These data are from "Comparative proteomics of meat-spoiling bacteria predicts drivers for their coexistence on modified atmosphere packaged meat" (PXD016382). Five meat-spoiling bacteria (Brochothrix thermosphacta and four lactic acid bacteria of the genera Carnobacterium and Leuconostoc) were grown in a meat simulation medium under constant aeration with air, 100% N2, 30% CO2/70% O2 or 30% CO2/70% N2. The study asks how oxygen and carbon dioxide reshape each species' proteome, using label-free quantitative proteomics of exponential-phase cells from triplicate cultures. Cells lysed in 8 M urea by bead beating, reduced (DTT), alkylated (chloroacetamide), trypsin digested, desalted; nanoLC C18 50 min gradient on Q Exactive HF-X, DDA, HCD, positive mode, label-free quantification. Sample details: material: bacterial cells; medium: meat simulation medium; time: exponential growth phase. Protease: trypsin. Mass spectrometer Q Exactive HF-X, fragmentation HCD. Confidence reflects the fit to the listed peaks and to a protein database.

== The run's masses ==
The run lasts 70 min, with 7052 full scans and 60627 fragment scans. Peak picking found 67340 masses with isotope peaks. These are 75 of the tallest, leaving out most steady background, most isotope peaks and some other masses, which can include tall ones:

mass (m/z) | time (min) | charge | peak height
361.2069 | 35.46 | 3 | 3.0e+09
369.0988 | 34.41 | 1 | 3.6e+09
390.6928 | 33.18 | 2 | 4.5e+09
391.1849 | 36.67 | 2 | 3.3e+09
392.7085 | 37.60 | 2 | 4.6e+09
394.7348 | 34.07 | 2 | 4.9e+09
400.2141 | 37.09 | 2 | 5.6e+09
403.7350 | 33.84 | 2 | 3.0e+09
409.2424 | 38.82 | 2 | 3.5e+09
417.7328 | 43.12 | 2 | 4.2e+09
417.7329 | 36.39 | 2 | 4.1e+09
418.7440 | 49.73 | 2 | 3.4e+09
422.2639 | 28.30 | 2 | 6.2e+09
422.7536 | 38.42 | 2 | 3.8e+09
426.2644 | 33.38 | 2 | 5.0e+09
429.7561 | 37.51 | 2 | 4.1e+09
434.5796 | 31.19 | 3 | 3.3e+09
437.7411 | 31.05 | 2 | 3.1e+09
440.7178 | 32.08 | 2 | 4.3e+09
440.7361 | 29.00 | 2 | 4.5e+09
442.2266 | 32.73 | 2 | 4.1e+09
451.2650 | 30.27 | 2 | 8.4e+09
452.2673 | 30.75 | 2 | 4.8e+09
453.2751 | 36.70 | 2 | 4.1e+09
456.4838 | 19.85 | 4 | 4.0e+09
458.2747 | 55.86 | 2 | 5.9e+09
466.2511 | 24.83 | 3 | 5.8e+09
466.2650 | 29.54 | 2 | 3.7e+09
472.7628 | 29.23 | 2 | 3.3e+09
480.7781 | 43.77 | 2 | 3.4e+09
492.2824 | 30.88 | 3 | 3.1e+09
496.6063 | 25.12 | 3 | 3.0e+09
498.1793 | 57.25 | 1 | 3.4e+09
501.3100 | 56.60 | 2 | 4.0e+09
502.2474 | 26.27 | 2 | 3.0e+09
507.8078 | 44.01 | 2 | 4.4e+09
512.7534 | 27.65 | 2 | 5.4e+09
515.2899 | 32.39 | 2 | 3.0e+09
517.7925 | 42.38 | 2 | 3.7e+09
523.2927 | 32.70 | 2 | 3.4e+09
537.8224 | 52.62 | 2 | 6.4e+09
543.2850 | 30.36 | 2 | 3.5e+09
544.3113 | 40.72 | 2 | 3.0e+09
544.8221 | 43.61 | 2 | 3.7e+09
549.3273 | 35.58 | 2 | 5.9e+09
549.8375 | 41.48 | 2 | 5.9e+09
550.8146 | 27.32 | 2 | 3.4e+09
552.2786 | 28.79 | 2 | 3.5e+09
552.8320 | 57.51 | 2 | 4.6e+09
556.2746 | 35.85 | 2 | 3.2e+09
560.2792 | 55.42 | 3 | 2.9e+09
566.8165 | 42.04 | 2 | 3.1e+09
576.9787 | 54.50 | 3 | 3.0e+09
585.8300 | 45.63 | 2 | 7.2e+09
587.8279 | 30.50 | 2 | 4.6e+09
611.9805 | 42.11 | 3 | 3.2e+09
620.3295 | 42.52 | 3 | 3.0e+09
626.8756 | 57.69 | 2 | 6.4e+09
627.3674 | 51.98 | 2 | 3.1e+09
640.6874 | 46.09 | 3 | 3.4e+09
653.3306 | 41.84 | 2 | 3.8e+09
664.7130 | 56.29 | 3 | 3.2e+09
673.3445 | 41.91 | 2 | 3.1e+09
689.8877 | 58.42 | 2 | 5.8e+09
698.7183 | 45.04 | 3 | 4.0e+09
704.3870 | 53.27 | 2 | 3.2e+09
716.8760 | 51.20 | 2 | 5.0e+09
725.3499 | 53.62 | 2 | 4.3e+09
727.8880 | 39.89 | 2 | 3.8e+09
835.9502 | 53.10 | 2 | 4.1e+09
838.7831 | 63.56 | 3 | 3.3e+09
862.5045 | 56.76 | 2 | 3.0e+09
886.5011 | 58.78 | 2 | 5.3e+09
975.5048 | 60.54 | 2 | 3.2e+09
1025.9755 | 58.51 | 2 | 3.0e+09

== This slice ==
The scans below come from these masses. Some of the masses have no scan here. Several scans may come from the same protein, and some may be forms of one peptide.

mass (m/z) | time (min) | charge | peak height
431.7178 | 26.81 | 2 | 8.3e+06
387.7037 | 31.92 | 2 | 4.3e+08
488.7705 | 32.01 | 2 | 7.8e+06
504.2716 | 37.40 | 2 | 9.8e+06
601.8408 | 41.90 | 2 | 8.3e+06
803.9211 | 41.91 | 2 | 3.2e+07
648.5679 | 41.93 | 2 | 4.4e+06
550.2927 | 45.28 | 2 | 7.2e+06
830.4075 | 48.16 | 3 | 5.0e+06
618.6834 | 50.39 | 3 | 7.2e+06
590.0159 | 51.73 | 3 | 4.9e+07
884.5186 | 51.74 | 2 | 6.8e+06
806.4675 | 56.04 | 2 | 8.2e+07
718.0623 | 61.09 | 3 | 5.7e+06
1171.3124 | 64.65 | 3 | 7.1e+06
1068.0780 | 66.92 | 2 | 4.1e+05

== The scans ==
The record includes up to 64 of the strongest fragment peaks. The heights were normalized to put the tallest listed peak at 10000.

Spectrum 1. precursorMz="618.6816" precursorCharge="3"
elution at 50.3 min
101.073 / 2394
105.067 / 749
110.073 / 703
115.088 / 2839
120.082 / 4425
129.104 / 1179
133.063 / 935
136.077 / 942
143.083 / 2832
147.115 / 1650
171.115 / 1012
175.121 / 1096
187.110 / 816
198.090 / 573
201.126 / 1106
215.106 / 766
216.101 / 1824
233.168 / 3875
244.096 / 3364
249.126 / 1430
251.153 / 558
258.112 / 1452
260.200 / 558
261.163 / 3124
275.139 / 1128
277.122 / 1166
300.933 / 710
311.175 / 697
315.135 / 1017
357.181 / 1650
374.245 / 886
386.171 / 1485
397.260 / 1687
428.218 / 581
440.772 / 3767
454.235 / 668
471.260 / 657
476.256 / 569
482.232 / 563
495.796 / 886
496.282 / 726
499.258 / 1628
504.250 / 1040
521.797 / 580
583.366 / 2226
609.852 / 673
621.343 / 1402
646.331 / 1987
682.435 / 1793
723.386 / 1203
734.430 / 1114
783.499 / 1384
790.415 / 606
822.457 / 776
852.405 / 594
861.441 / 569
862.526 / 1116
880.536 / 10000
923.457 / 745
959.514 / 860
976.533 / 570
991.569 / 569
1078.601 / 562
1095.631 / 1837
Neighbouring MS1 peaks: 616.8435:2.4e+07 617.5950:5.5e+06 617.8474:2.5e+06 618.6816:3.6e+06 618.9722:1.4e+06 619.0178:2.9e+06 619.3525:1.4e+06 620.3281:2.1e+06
Possible sequences:
#1 AADQLFISQPTVSVHIK	0.99
Protein: LysR family transcriptional regulator (KII88_05185, A0AB35FZ73)
Fragment annotation: 101.073 Q immonium, 110.073 H immonium, 115.088 a2, 120.082 F immonium, 129.104 y1-H2O, 143.083 b2, 147.115 y1, 187.110 int. VS, 198.090 int. SQ-H2O, 201.126 int. IS, 216.101 int. SQ, 233.168 int. LF-CO, 244.096 int. DQ, 251.153 int. HI, 258.112 b3, 260.200 y2, 261.163 int. LF, 315.135 int. ADQ, 357.181 int. DQL, 386.171 b4, 397.260 y3, 428.218 int. ADQL, 440.772 y8++, 471.260 a5, 476.256 int. FISQ, 482.232 b5-NH3, 495.796 y9-H2O++, 499.258 b5, 504.250 int. DQLF, 583.366 y5, 621.343 int. PTVSVH, 646.331 b6, 682.435 y6, 862.526 y8-H2O, 880.536 y8, 991.569 y9-NH3, 1078.601 y10-NH3, 1095.631 y10

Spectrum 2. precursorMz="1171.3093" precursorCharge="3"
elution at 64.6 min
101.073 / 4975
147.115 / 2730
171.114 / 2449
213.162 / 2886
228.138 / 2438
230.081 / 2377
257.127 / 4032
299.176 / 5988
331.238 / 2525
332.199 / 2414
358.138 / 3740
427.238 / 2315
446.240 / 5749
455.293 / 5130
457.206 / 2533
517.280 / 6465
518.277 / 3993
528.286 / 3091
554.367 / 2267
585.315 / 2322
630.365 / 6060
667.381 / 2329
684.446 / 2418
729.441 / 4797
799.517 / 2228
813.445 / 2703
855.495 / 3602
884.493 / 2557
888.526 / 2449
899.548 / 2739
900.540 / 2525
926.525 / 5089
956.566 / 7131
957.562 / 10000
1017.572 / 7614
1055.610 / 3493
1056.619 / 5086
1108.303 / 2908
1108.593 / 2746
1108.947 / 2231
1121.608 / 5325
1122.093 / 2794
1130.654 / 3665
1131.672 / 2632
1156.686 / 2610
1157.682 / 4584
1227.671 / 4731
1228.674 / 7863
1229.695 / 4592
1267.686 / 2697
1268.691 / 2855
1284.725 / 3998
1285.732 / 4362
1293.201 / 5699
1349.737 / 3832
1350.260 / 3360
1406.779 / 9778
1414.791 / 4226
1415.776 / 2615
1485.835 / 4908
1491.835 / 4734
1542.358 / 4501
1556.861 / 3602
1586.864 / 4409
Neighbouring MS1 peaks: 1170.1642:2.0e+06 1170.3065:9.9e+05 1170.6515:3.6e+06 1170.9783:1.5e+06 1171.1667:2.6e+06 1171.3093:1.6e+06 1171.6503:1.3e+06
Possible sequences:
#1 VAQQTGINIETLSSVNDLSN(+0.98)HDFLLAGQVLALK isolated at M+2	0.45
#2 VAQQTGINIETLSSVN(+0.98)DLSNHDFLLAGQVLALK isolated at M+2	0.40
Protein: LysM peptidoglycan-binding domain-containing protein (KII88_01495, A0AB35FXA6)
Fragment annotation (top candidate): 101.073 Q immonium, 147.115 y1, 171.114 b2, 299.176 b3, 331.238 y3, 427.238 b4, 528.286 b5, 585.315 b6, 799.517 y8, 1121.608 y21++, 1228.674 y23++, 1268.691 b12, 1293.201 y24++, 1349.737 y25++, 1406.779 y26++, 1491.835 y28++, 1542.358 y29++

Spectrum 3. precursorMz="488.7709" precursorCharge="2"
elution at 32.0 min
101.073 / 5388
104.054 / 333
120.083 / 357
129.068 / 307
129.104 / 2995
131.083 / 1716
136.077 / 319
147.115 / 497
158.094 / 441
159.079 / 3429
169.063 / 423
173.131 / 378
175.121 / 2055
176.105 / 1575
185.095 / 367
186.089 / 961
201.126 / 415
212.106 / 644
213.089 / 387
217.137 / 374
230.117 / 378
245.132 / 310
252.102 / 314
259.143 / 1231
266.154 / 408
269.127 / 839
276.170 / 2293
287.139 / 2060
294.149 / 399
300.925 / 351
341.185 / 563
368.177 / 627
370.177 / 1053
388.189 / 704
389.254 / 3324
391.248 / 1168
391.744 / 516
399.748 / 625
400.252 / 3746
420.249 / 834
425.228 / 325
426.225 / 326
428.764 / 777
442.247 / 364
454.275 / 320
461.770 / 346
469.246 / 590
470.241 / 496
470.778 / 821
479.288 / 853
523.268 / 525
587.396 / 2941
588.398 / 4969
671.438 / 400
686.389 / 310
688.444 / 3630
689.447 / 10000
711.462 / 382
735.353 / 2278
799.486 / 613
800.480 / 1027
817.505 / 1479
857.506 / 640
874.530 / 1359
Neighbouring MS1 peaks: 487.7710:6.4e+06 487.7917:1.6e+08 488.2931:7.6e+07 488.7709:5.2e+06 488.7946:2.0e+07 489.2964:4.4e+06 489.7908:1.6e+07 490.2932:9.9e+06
Possible sequences: no peptide assigned

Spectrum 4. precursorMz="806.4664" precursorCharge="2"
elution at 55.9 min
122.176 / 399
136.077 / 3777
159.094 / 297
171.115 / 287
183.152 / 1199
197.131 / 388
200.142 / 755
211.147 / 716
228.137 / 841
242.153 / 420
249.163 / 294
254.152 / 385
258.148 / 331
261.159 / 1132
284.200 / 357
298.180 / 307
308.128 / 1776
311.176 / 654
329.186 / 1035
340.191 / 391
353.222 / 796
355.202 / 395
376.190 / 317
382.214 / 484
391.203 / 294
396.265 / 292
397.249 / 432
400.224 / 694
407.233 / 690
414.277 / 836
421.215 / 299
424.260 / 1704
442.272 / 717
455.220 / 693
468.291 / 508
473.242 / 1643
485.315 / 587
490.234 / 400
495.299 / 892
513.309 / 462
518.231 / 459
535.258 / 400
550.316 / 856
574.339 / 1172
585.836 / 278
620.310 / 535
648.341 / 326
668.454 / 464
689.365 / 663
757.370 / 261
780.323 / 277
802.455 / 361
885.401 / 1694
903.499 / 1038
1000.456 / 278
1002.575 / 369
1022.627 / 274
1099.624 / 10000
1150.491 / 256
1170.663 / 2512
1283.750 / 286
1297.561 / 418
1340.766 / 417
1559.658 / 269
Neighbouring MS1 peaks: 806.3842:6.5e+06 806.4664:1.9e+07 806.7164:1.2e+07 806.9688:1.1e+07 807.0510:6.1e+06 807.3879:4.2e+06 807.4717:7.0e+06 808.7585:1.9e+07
Possible sequences:
#1 ASLGLAPVTLDAGLSAR	0.99
Protein: LysM peptidoglycan-binding domain-containing protein (KII88_01495, A0AB35FXA6)
Fragment annotation: 171.115 int. LG, 197.131 int. PV, 242.153 int. GLA, 254.152 b3-H2O, 258.148 int. SLG, 284.200 int. LGL, 298.180 int. PVT, 311.176 b4-H2O, 329.186 b4, 414.277 a5, 424.260 b5-H2O, 442.272 b5, 485.315 a6, 495.299 b6-H2O, 513.309 b6, 550.316 y11++, 574.339 y6, 585.836 y12++, 689.365 y7, 802.455 y8, 903.499 y9, 1002.575 y10, 1099.624 y11, 1170.663 y12, 1283.750 y13, 1340.766 y14

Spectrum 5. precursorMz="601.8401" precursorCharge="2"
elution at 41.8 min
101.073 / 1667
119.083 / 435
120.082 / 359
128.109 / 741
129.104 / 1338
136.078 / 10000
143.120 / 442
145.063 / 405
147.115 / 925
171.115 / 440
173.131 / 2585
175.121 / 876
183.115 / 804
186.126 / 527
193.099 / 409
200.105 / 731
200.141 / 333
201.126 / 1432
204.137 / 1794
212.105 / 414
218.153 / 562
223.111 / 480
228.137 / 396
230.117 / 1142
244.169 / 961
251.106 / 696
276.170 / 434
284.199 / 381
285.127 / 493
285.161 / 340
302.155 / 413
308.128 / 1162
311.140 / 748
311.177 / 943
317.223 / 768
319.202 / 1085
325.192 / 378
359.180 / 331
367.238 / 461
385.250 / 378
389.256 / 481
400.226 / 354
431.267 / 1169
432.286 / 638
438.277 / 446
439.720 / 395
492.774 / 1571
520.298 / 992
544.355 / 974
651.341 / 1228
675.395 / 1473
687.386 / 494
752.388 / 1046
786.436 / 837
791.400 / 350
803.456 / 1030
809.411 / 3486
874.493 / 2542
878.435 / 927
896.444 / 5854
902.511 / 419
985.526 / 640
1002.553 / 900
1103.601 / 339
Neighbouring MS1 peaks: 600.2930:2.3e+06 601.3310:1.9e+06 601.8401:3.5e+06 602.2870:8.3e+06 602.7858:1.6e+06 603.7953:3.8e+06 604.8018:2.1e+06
Possible sequences:
#1 VTQAQMLNIGK	0.99
Protein: Diacylglycerol kinase family lipid kinase (KII88_09450, A0AB35G1R3)
Fragment annotation: 101.073 Q immonium, 129.104 y1-H2O, 147.115 y1, 173.131 a2, 183.115 b2-H2O, 186.126 y2-H2O, 201.126 b2, 204.137 y2, 285.161 int. NIG, 311.177 b3-H2O, 317.223 y3, 359.180 int. MLN, 400.226 b4, 431.267 y4, 544.355 y5, 675.395 y6, 786.436 y7-NH3, 803.456 y7, 874.493 y8, 985.526 y9-NH3, 1002.553 y9, 1103.601 y10
Likely also present: SGYSGTMMLTR, 2+, precursor 602.29. Ions: 145.063 b2, 175.121 y1, 276.170 y2, 308.128 b3, 389.256 y3, 520.298 y4, 651.341 y5, 752.388 y6, 809.411 y7, 896.444 y8

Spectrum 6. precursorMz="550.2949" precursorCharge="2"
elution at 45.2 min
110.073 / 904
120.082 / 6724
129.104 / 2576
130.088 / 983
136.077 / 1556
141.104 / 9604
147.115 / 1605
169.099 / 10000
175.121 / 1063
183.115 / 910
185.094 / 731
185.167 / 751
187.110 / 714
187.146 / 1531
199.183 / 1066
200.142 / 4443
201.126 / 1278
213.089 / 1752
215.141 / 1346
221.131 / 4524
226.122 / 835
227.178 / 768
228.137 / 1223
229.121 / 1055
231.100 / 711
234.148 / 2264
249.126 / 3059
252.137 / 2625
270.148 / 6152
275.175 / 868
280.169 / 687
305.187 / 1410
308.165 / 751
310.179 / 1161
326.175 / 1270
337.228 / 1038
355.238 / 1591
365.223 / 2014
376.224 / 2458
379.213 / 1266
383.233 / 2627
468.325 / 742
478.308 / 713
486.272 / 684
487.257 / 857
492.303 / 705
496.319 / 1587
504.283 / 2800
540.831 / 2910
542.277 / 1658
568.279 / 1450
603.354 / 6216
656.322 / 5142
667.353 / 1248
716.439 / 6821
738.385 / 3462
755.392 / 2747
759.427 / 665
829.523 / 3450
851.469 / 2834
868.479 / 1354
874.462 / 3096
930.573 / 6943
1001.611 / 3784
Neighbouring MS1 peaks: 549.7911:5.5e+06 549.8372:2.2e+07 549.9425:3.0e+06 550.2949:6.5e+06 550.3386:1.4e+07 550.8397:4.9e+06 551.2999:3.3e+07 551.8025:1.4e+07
Possible sequences:
#1 ETLVNYGFR isolated at M+1	0.90
Protein: UvrABC system protein B (uvrB, A0AB35FXK9)
Fragment annotation: 120.082 F immonium, 136.077 Y immonium, 175.121 y1, 213.089 b2-H2O, 231.100 b2, 326.175 b3-H2O, 379.213 y3, 542.277 y4, 656.322 y5, 755.392 y6, 868.479 y7
Likely also present: TFIAVYETR, 2+, precursor 550.29. Ions: 249.126 b2, 568.279 y4, 667.353 y5, 738.385 y6, 851.469 y7

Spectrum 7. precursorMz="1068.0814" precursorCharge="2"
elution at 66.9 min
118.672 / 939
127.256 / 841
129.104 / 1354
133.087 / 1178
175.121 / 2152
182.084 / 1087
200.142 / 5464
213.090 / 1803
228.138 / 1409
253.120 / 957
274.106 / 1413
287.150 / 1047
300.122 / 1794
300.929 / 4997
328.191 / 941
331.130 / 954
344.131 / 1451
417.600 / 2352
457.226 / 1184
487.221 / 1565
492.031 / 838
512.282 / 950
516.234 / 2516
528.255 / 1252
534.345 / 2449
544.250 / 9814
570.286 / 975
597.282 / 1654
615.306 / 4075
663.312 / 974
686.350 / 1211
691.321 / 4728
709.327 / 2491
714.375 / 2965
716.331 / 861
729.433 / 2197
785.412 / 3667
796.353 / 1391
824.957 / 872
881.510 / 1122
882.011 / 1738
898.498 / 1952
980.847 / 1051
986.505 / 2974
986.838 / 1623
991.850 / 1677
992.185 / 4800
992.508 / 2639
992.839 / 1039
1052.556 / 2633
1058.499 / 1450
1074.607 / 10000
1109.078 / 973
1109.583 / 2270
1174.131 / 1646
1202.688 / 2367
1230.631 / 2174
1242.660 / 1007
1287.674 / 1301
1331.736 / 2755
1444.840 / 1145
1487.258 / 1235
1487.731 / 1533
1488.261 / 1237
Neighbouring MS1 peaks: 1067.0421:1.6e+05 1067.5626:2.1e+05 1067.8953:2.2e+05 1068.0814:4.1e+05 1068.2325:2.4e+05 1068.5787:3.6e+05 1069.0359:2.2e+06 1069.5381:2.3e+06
Possible sequences:
#1 (-17.03)-QFDLGFIEKPITNDFIVR	0.99
Protein: LysR family transcriptional regulator (KII88_05185, A0AB35FZ73)
Fragment annotation: 175.121 y1, 331.130 int. TND, 487.221 b4, 534.345 y4, 544.250 b5, 691.321 b6, 824.957 y14++, 881.510 y15++, 882.011 y15++ isotope, 1074.607 y9, 1202.688 y10, 1331.736 y11, 1444.840 y12

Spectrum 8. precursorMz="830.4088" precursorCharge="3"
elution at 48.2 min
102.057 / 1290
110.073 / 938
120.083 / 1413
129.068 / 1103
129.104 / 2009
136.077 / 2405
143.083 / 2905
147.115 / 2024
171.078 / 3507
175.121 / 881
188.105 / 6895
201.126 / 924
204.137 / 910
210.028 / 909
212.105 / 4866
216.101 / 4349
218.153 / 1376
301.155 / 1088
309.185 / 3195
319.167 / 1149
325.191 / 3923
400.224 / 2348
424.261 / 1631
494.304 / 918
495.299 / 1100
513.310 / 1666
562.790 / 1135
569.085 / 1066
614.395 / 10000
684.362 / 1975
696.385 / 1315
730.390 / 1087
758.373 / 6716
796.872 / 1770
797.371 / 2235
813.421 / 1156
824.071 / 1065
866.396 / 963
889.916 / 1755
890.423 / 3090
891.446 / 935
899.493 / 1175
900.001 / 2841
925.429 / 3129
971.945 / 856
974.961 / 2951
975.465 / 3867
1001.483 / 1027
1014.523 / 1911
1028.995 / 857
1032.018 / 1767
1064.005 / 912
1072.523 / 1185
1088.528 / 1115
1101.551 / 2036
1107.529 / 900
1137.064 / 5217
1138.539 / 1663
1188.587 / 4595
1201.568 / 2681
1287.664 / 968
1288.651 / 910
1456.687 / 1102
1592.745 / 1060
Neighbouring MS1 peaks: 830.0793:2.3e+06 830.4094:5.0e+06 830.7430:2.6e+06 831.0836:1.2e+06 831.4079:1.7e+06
Possible sequences:
#1 NTPNIVAWHDTDYAGHAMYLAK isolated at M+1	0.99
Protein: Diacylglycerol kinase family lipid kinase (KII88_09450, A0AB35G1R3)
Fragment annotation: 110.073 H immonium, 129.104 y1-H2O, 136.077 Y immonium, 147.115 y1, 188.105 a2, 201.126 y2-NH3, 216.101 b2, 218.153 y2, 325.191 int. PNI, 424.261 int. PNIV, 494.304 y4, 495.299 int. PNIVA, 562.790 y10++, 696.385 y6, 758.373 y20+++, 796.872 y14++, 797.371 y14++ isotope, 824.071 precursor-H2O+++, 889.916 y15++, 890.423 y15++ isotope, 925.429 y16++, 974.961 y17++, 975.465 y17++ isotope, 1088.528 y19++, 1107.529 y10-NH3, 1137.064 y20++, 1592.745 y14

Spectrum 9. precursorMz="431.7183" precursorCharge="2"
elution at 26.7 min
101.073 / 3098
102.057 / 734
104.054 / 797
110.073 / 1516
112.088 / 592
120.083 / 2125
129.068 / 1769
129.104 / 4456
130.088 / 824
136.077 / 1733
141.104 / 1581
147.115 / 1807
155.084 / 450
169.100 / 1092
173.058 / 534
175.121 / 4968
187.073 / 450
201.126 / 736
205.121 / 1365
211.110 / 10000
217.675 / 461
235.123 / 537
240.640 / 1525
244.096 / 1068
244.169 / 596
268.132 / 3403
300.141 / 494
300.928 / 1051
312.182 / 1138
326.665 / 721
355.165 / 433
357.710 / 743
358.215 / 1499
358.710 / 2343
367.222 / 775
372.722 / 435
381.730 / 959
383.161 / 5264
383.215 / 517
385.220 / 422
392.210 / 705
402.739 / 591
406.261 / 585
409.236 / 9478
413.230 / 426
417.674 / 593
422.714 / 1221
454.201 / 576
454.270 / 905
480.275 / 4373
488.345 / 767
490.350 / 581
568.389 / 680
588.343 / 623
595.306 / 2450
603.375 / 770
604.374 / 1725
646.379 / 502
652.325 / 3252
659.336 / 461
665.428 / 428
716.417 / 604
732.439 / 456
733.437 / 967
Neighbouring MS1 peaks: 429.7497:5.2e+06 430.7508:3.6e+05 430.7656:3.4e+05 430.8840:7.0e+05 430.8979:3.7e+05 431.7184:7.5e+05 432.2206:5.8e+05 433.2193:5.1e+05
Possible sequences:
#1 IN(-17.03)GDAPHR	0.75
Protein: Diacylglycerol kinase family lipid kinase (KII88_09450, A0AB35G1R3), if the peptide is right
Fragment annotation: 110.073 H immonium, 112.088 R-NH3 immonium, 141.104 int. AP-CO, 169.100 int. AP, 173.058 int. GD, 175.121 y1, 187.073 int. DA, 211.110 b2, 235.123 int. PH, 240.640 y4++, 244.096 int. GDA, 268.132 b3, 312.182 y2, 326.665 y6++, 355.165 a4, 383.161 b4, 392.210 y3-NH3, 409.236 y3, 422.714 precursor-H2O++, 454.201 b5, 480.275 y4, 595.306 y5, 652.325 y6

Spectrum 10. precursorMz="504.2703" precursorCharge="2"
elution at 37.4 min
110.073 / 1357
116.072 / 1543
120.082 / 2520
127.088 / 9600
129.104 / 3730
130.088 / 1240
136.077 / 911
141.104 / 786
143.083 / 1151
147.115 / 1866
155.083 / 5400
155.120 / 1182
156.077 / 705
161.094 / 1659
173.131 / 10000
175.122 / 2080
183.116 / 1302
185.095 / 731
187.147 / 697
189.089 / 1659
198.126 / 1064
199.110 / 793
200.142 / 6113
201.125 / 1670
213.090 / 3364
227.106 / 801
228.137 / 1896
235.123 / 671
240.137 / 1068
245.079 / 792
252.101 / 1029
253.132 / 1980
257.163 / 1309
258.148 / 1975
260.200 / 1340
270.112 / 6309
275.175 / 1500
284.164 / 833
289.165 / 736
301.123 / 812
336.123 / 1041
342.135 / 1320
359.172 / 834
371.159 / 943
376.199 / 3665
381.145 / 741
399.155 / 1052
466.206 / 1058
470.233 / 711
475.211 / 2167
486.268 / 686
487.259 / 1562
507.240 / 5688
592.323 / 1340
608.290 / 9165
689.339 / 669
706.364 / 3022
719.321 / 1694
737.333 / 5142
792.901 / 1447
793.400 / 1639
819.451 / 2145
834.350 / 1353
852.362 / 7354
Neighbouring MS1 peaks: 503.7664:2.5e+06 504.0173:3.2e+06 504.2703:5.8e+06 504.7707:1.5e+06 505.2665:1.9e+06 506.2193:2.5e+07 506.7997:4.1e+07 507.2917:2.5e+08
Possible sequences:
#1 STLNSMNLK	0.90
Protein: LysR family transcriptional regulator (KII88_05185, A0AB35FZ73)
Fragment annotation: 129.104 y1-H2O, 130.088 y1-NH3, 147.115 y1, 161.094 a2, 189.089 b2, 260.200 y2, 284.164 b3-H2O, 592.323 y5, 689.339 y6-NH3, 706.364 y6, 819.451 y7

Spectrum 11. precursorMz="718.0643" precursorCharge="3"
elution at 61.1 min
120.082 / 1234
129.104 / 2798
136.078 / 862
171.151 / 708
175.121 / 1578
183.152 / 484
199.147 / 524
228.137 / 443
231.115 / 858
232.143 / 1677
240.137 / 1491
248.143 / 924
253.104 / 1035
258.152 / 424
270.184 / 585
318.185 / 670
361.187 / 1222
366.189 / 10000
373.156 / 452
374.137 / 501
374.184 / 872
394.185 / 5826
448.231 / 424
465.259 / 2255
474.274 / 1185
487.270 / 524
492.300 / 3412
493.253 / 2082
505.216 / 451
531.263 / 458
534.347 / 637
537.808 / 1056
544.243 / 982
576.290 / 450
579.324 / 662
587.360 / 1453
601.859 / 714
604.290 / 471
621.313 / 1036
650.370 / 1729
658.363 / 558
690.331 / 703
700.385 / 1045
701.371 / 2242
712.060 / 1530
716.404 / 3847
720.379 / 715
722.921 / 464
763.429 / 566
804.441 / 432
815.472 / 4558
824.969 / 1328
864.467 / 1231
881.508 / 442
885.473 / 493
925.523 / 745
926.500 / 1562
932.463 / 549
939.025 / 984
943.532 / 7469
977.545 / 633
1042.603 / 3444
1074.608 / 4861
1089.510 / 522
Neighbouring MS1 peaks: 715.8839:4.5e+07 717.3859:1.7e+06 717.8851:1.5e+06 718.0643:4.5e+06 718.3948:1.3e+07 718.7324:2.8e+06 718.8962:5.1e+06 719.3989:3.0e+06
Against scan 7, this peptide measures about 17.02 Da heavier. Shared peaks include that scan's y1, y4, y9, y14++ and y15++.
Possible sequences:
#1 QFDLGFIEKPITNDFIVR	0.99
Protein: LysR family transcriptional regulator (KII88_05185, A0AB35FZ73)
Fragment annotation: 120.082 F immonium, 175.121 y1, 248.143 a2, 318.185 int. LGF, 373.156 b3-H2O, 374.137 b3-NH3, 534.347 y4, 537.808 y9++, 544.243 b5-NH3, 601.859 y10++, 690.331 b6-H2O, 712.060 precursor-H2O+++, 722.921 y12++, 824.969 y14++, 864.467 y7, 881.508 y15++, 932.463 b8-H2O, 939.025 y16++, 977.545 y8, 1074.608 y9

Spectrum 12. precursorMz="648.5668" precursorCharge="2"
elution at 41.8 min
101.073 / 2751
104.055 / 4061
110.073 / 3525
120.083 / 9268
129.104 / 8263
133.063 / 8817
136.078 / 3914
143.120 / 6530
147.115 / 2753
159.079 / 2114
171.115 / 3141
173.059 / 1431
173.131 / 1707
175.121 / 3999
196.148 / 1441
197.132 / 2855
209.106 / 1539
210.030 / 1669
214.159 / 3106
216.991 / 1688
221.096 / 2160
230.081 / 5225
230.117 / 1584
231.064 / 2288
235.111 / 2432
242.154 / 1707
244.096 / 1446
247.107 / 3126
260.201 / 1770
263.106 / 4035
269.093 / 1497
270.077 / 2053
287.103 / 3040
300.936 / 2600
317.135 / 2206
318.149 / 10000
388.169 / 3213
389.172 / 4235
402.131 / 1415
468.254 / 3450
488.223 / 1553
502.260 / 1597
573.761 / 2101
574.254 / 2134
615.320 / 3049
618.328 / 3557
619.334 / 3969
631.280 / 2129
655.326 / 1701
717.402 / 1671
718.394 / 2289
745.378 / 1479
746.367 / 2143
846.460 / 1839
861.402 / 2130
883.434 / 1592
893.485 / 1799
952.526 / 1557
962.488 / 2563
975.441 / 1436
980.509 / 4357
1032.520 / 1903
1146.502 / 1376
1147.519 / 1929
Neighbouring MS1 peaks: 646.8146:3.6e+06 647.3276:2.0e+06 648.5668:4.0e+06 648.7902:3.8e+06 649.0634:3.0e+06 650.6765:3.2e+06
Possible sequences: unassigned

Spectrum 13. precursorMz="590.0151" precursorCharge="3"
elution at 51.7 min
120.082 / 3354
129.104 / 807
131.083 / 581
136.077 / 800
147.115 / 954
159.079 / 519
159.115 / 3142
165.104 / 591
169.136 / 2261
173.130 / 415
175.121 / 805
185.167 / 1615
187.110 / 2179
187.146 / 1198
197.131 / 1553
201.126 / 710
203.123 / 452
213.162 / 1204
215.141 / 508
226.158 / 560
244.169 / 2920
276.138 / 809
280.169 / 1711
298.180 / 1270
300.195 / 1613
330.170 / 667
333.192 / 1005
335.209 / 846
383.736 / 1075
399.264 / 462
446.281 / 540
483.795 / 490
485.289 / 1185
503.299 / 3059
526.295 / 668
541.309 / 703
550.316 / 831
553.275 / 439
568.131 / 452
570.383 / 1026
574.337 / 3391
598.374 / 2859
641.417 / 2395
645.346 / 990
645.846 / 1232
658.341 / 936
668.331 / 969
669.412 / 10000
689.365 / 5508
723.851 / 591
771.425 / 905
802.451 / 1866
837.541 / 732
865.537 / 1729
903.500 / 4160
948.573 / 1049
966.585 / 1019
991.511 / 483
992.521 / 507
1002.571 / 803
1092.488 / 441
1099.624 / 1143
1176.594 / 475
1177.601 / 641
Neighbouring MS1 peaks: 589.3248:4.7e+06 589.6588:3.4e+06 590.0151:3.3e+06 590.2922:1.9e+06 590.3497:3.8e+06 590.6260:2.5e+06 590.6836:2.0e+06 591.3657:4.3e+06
Against scan 4, the neutral mass is about 156.11 Da heavier. Recurring here: scan 4's y6, y7, y8, y9, y10, y11 and y11++. Shifted by that mass: scan 4's b4 to 485.289 (b5 here), b5 to 598.374 (b6 here), b6 to 669.412 (b7 here).
Possible sequences:
#1 RASLGLAPVTLDAGLSAR	0.99
Protein: LysM peptidoglycan-binding domain-containing protein (KII88_01495, A0AB35FXA6)
Fragment annotation: 131.083 int. AS-CO, 159.079 int. AS, 169.136 int. PV-CO, 173.130 int. SL-CO, 175.121 y1, 187.146 int. TL-CO, 197.131 int. PV, 201.126 int. SL, 215.141 int. TL, 280.169 int. PVT-H2O, 298.180 int. PVT, 330.170 int. TLD, 333.192 y3, 335.209 b7++, 383.736 b8++, 446.281 y4, 483.795 b10++, 485.289 b5, 503.299 y5, 526.295 int. PVTLD, 541.309 y11-H2O++, 550.316 y11++, 570.383 a6, 574.337 y6, 598.374 b6, 641.417 a7, 669.412 b7, 689.365 y7, 802.451 y8, 837.541 a9, 865.537 b9, 903.500 y9, 948.573 b10-H2O, 966.585 b10, 1002.571 y10, 1099.624 y11

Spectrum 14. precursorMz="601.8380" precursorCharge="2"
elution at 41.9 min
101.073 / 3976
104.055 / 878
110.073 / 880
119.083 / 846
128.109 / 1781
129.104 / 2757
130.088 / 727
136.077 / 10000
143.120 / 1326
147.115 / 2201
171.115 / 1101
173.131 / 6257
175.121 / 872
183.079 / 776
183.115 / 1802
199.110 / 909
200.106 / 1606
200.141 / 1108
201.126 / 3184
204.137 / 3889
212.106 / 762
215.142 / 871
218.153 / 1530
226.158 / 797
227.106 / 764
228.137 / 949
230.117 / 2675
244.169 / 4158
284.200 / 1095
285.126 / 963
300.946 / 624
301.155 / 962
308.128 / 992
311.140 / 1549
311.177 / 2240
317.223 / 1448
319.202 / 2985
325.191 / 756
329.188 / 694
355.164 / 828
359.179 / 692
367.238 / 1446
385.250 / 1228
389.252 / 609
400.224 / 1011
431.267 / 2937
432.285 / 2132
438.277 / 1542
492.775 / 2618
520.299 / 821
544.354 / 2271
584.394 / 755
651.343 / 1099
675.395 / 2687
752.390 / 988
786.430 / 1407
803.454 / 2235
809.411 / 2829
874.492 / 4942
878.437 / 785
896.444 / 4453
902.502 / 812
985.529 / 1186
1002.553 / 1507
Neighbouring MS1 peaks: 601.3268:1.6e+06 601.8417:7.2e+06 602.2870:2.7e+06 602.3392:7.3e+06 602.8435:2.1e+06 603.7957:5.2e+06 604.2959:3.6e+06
Same precursor as scan 5 and at about the same time. Shared peaks include scan 5's y2, y3, y4, y5, y6, y7, y8 and y9.
Possible sequences:
#1 VTQAQMLNIGK	0.99
Protein: Diacylglycerol kinase family lipid kinase (KII88_09450, A0AB35G1R3)
Fragment annotation: 101.073 Q immonium, 104.055 M immonium, 129.104 y1-H2O, 130.088 y1-NH3, 147.115 y1, 173.131 a2, 183.115 b2-H2O, 201.126 b2, 204.137 y2, 301.155 int. TQA, 311.177 b3-H2O, 317.223 y3, 329.188 b3, 359.179 int. MLN, 400.224 b4, 431.267 y4, 544.354 y5, 675.395 y6, 786.430 y7-NH3, 803.454 y7, 874.492 y8, 985.529 y9-NH3, 1002.553 y9
Likely also present: SGYSGTMMLTR, 2+, precursor 602.29. Ions: 175.121 y1, 308.128 b3, 520.299 y4, 651.343 y5, 752.390 y6, 809.411 y7, 896.444 y8

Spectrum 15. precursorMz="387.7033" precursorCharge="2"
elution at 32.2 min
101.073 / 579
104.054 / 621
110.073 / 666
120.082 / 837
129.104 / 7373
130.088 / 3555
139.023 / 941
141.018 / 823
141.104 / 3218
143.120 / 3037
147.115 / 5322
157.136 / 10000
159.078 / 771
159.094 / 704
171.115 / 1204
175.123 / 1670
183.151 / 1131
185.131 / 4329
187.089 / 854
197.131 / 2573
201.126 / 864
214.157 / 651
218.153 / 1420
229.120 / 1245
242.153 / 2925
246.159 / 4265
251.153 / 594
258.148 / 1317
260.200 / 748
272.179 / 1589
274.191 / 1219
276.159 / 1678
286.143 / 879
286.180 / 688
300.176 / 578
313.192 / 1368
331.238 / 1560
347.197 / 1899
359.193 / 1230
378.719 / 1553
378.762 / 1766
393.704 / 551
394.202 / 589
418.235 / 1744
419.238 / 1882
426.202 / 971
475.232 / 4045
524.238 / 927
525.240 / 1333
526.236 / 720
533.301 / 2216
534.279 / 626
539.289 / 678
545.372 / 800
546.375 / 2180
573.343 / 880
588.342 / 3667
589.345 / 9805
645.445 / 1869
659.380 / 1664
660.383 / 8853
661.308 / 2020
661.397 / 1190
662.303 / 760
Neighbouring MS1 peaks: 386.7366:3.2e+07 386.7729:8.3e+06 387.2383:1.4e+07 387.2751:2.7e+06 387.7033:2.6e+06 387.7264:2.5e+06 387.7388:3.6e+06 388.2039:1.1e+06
Possible sequences: not identified

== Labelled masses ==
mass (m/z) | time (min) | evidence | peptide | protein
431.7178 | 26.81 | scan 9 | IN(-17.03)GDAPHR (uncertain) | Diacylglycerol kinase family lipid kinase (A0AB35G1R3), if the peptide is right
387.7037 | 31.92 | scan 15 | unassigned | -
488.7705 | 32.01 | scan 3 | unassigned | -
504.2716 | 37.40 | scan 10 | STLNSMNLK | LysR family transcriptional regulator (A0AB35FZ73)
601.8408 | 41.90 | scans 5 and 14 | VTQAQMLNIGK | Diacylglycerol kinase family lipid kinase (A0AB35G1R3)
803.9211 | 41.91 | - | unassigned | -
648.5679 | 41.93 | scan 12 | unassigned | -
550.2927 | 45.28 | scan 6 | ETLVNYGFR isolated at M+1 | uvrB
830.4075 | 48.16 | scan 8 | NTPNIVAWHDTDYAGHAMYLAK isolated at M+1 | Diacylglycerol kinase family lipid kinase (A0AB35G1R3)
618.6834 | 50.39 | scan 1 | AADQLFISQPTVSVHIK | LysR family transcriptional regulator (A0AB35FZ73)
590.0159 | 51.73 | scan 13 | RASLGLAPVTLDAGLSAR | LysM peptidoglycan-binding domain-containing protein (A0AB35FXA6)
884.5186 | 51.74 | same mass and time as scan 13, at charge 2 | RASLGLAPVTLDAGLSAR | LysM peptidoglycan-binding domain-containing protein (A0AB35FXA6)
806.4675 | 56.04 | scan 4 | ASLGLAPVTLDAGLSAR | LysM peptidoglycan-binding domain-containing protein (A0AB35FXA6)
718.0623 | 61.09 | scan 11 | QFDLGFIEKPITNDFIVR | LysR family transcriptional regulator (A0AB35FZ73)
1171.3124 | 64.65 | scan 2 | VAQQTGINIETLSSVNDLSN(+0.98)HDFLLAGQVLALK isolated at M+2 (uncertain) | LysM peptidoglycan-binding domain-containing protein (A0AB35FXA6)
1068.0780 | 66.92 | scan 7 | (-17.03)-QFDLGFIEKPITNDFIVR | LysR family transcriptional regulator (A0AB35FZ73)

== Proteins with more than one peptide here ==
- Scans 1, 7, 10 and 11: 3 peptides of LysR family transcriptional regulator (KII88_05185, A0AB35FZ73). These scans cover residues 20-36, 116-124 and 141-158 of its 276 residues.
- Scans 2, 4 and 13: 3 peptides of LysM peptidoglycan-binding domain-containing protein (KII88_01495, A0AB35FXA6). These scans cover residues 99-131 and 281-298 of its 382 residues.
- Scans 5, 8 and 14: 2 peptides of Diacylglycerol kinase family lipid kinase (KII88_09450, A0AB35G1R3). These scans cover residues 26-47 and 117-127 of its 309 residues. Scan 9 may belong here too.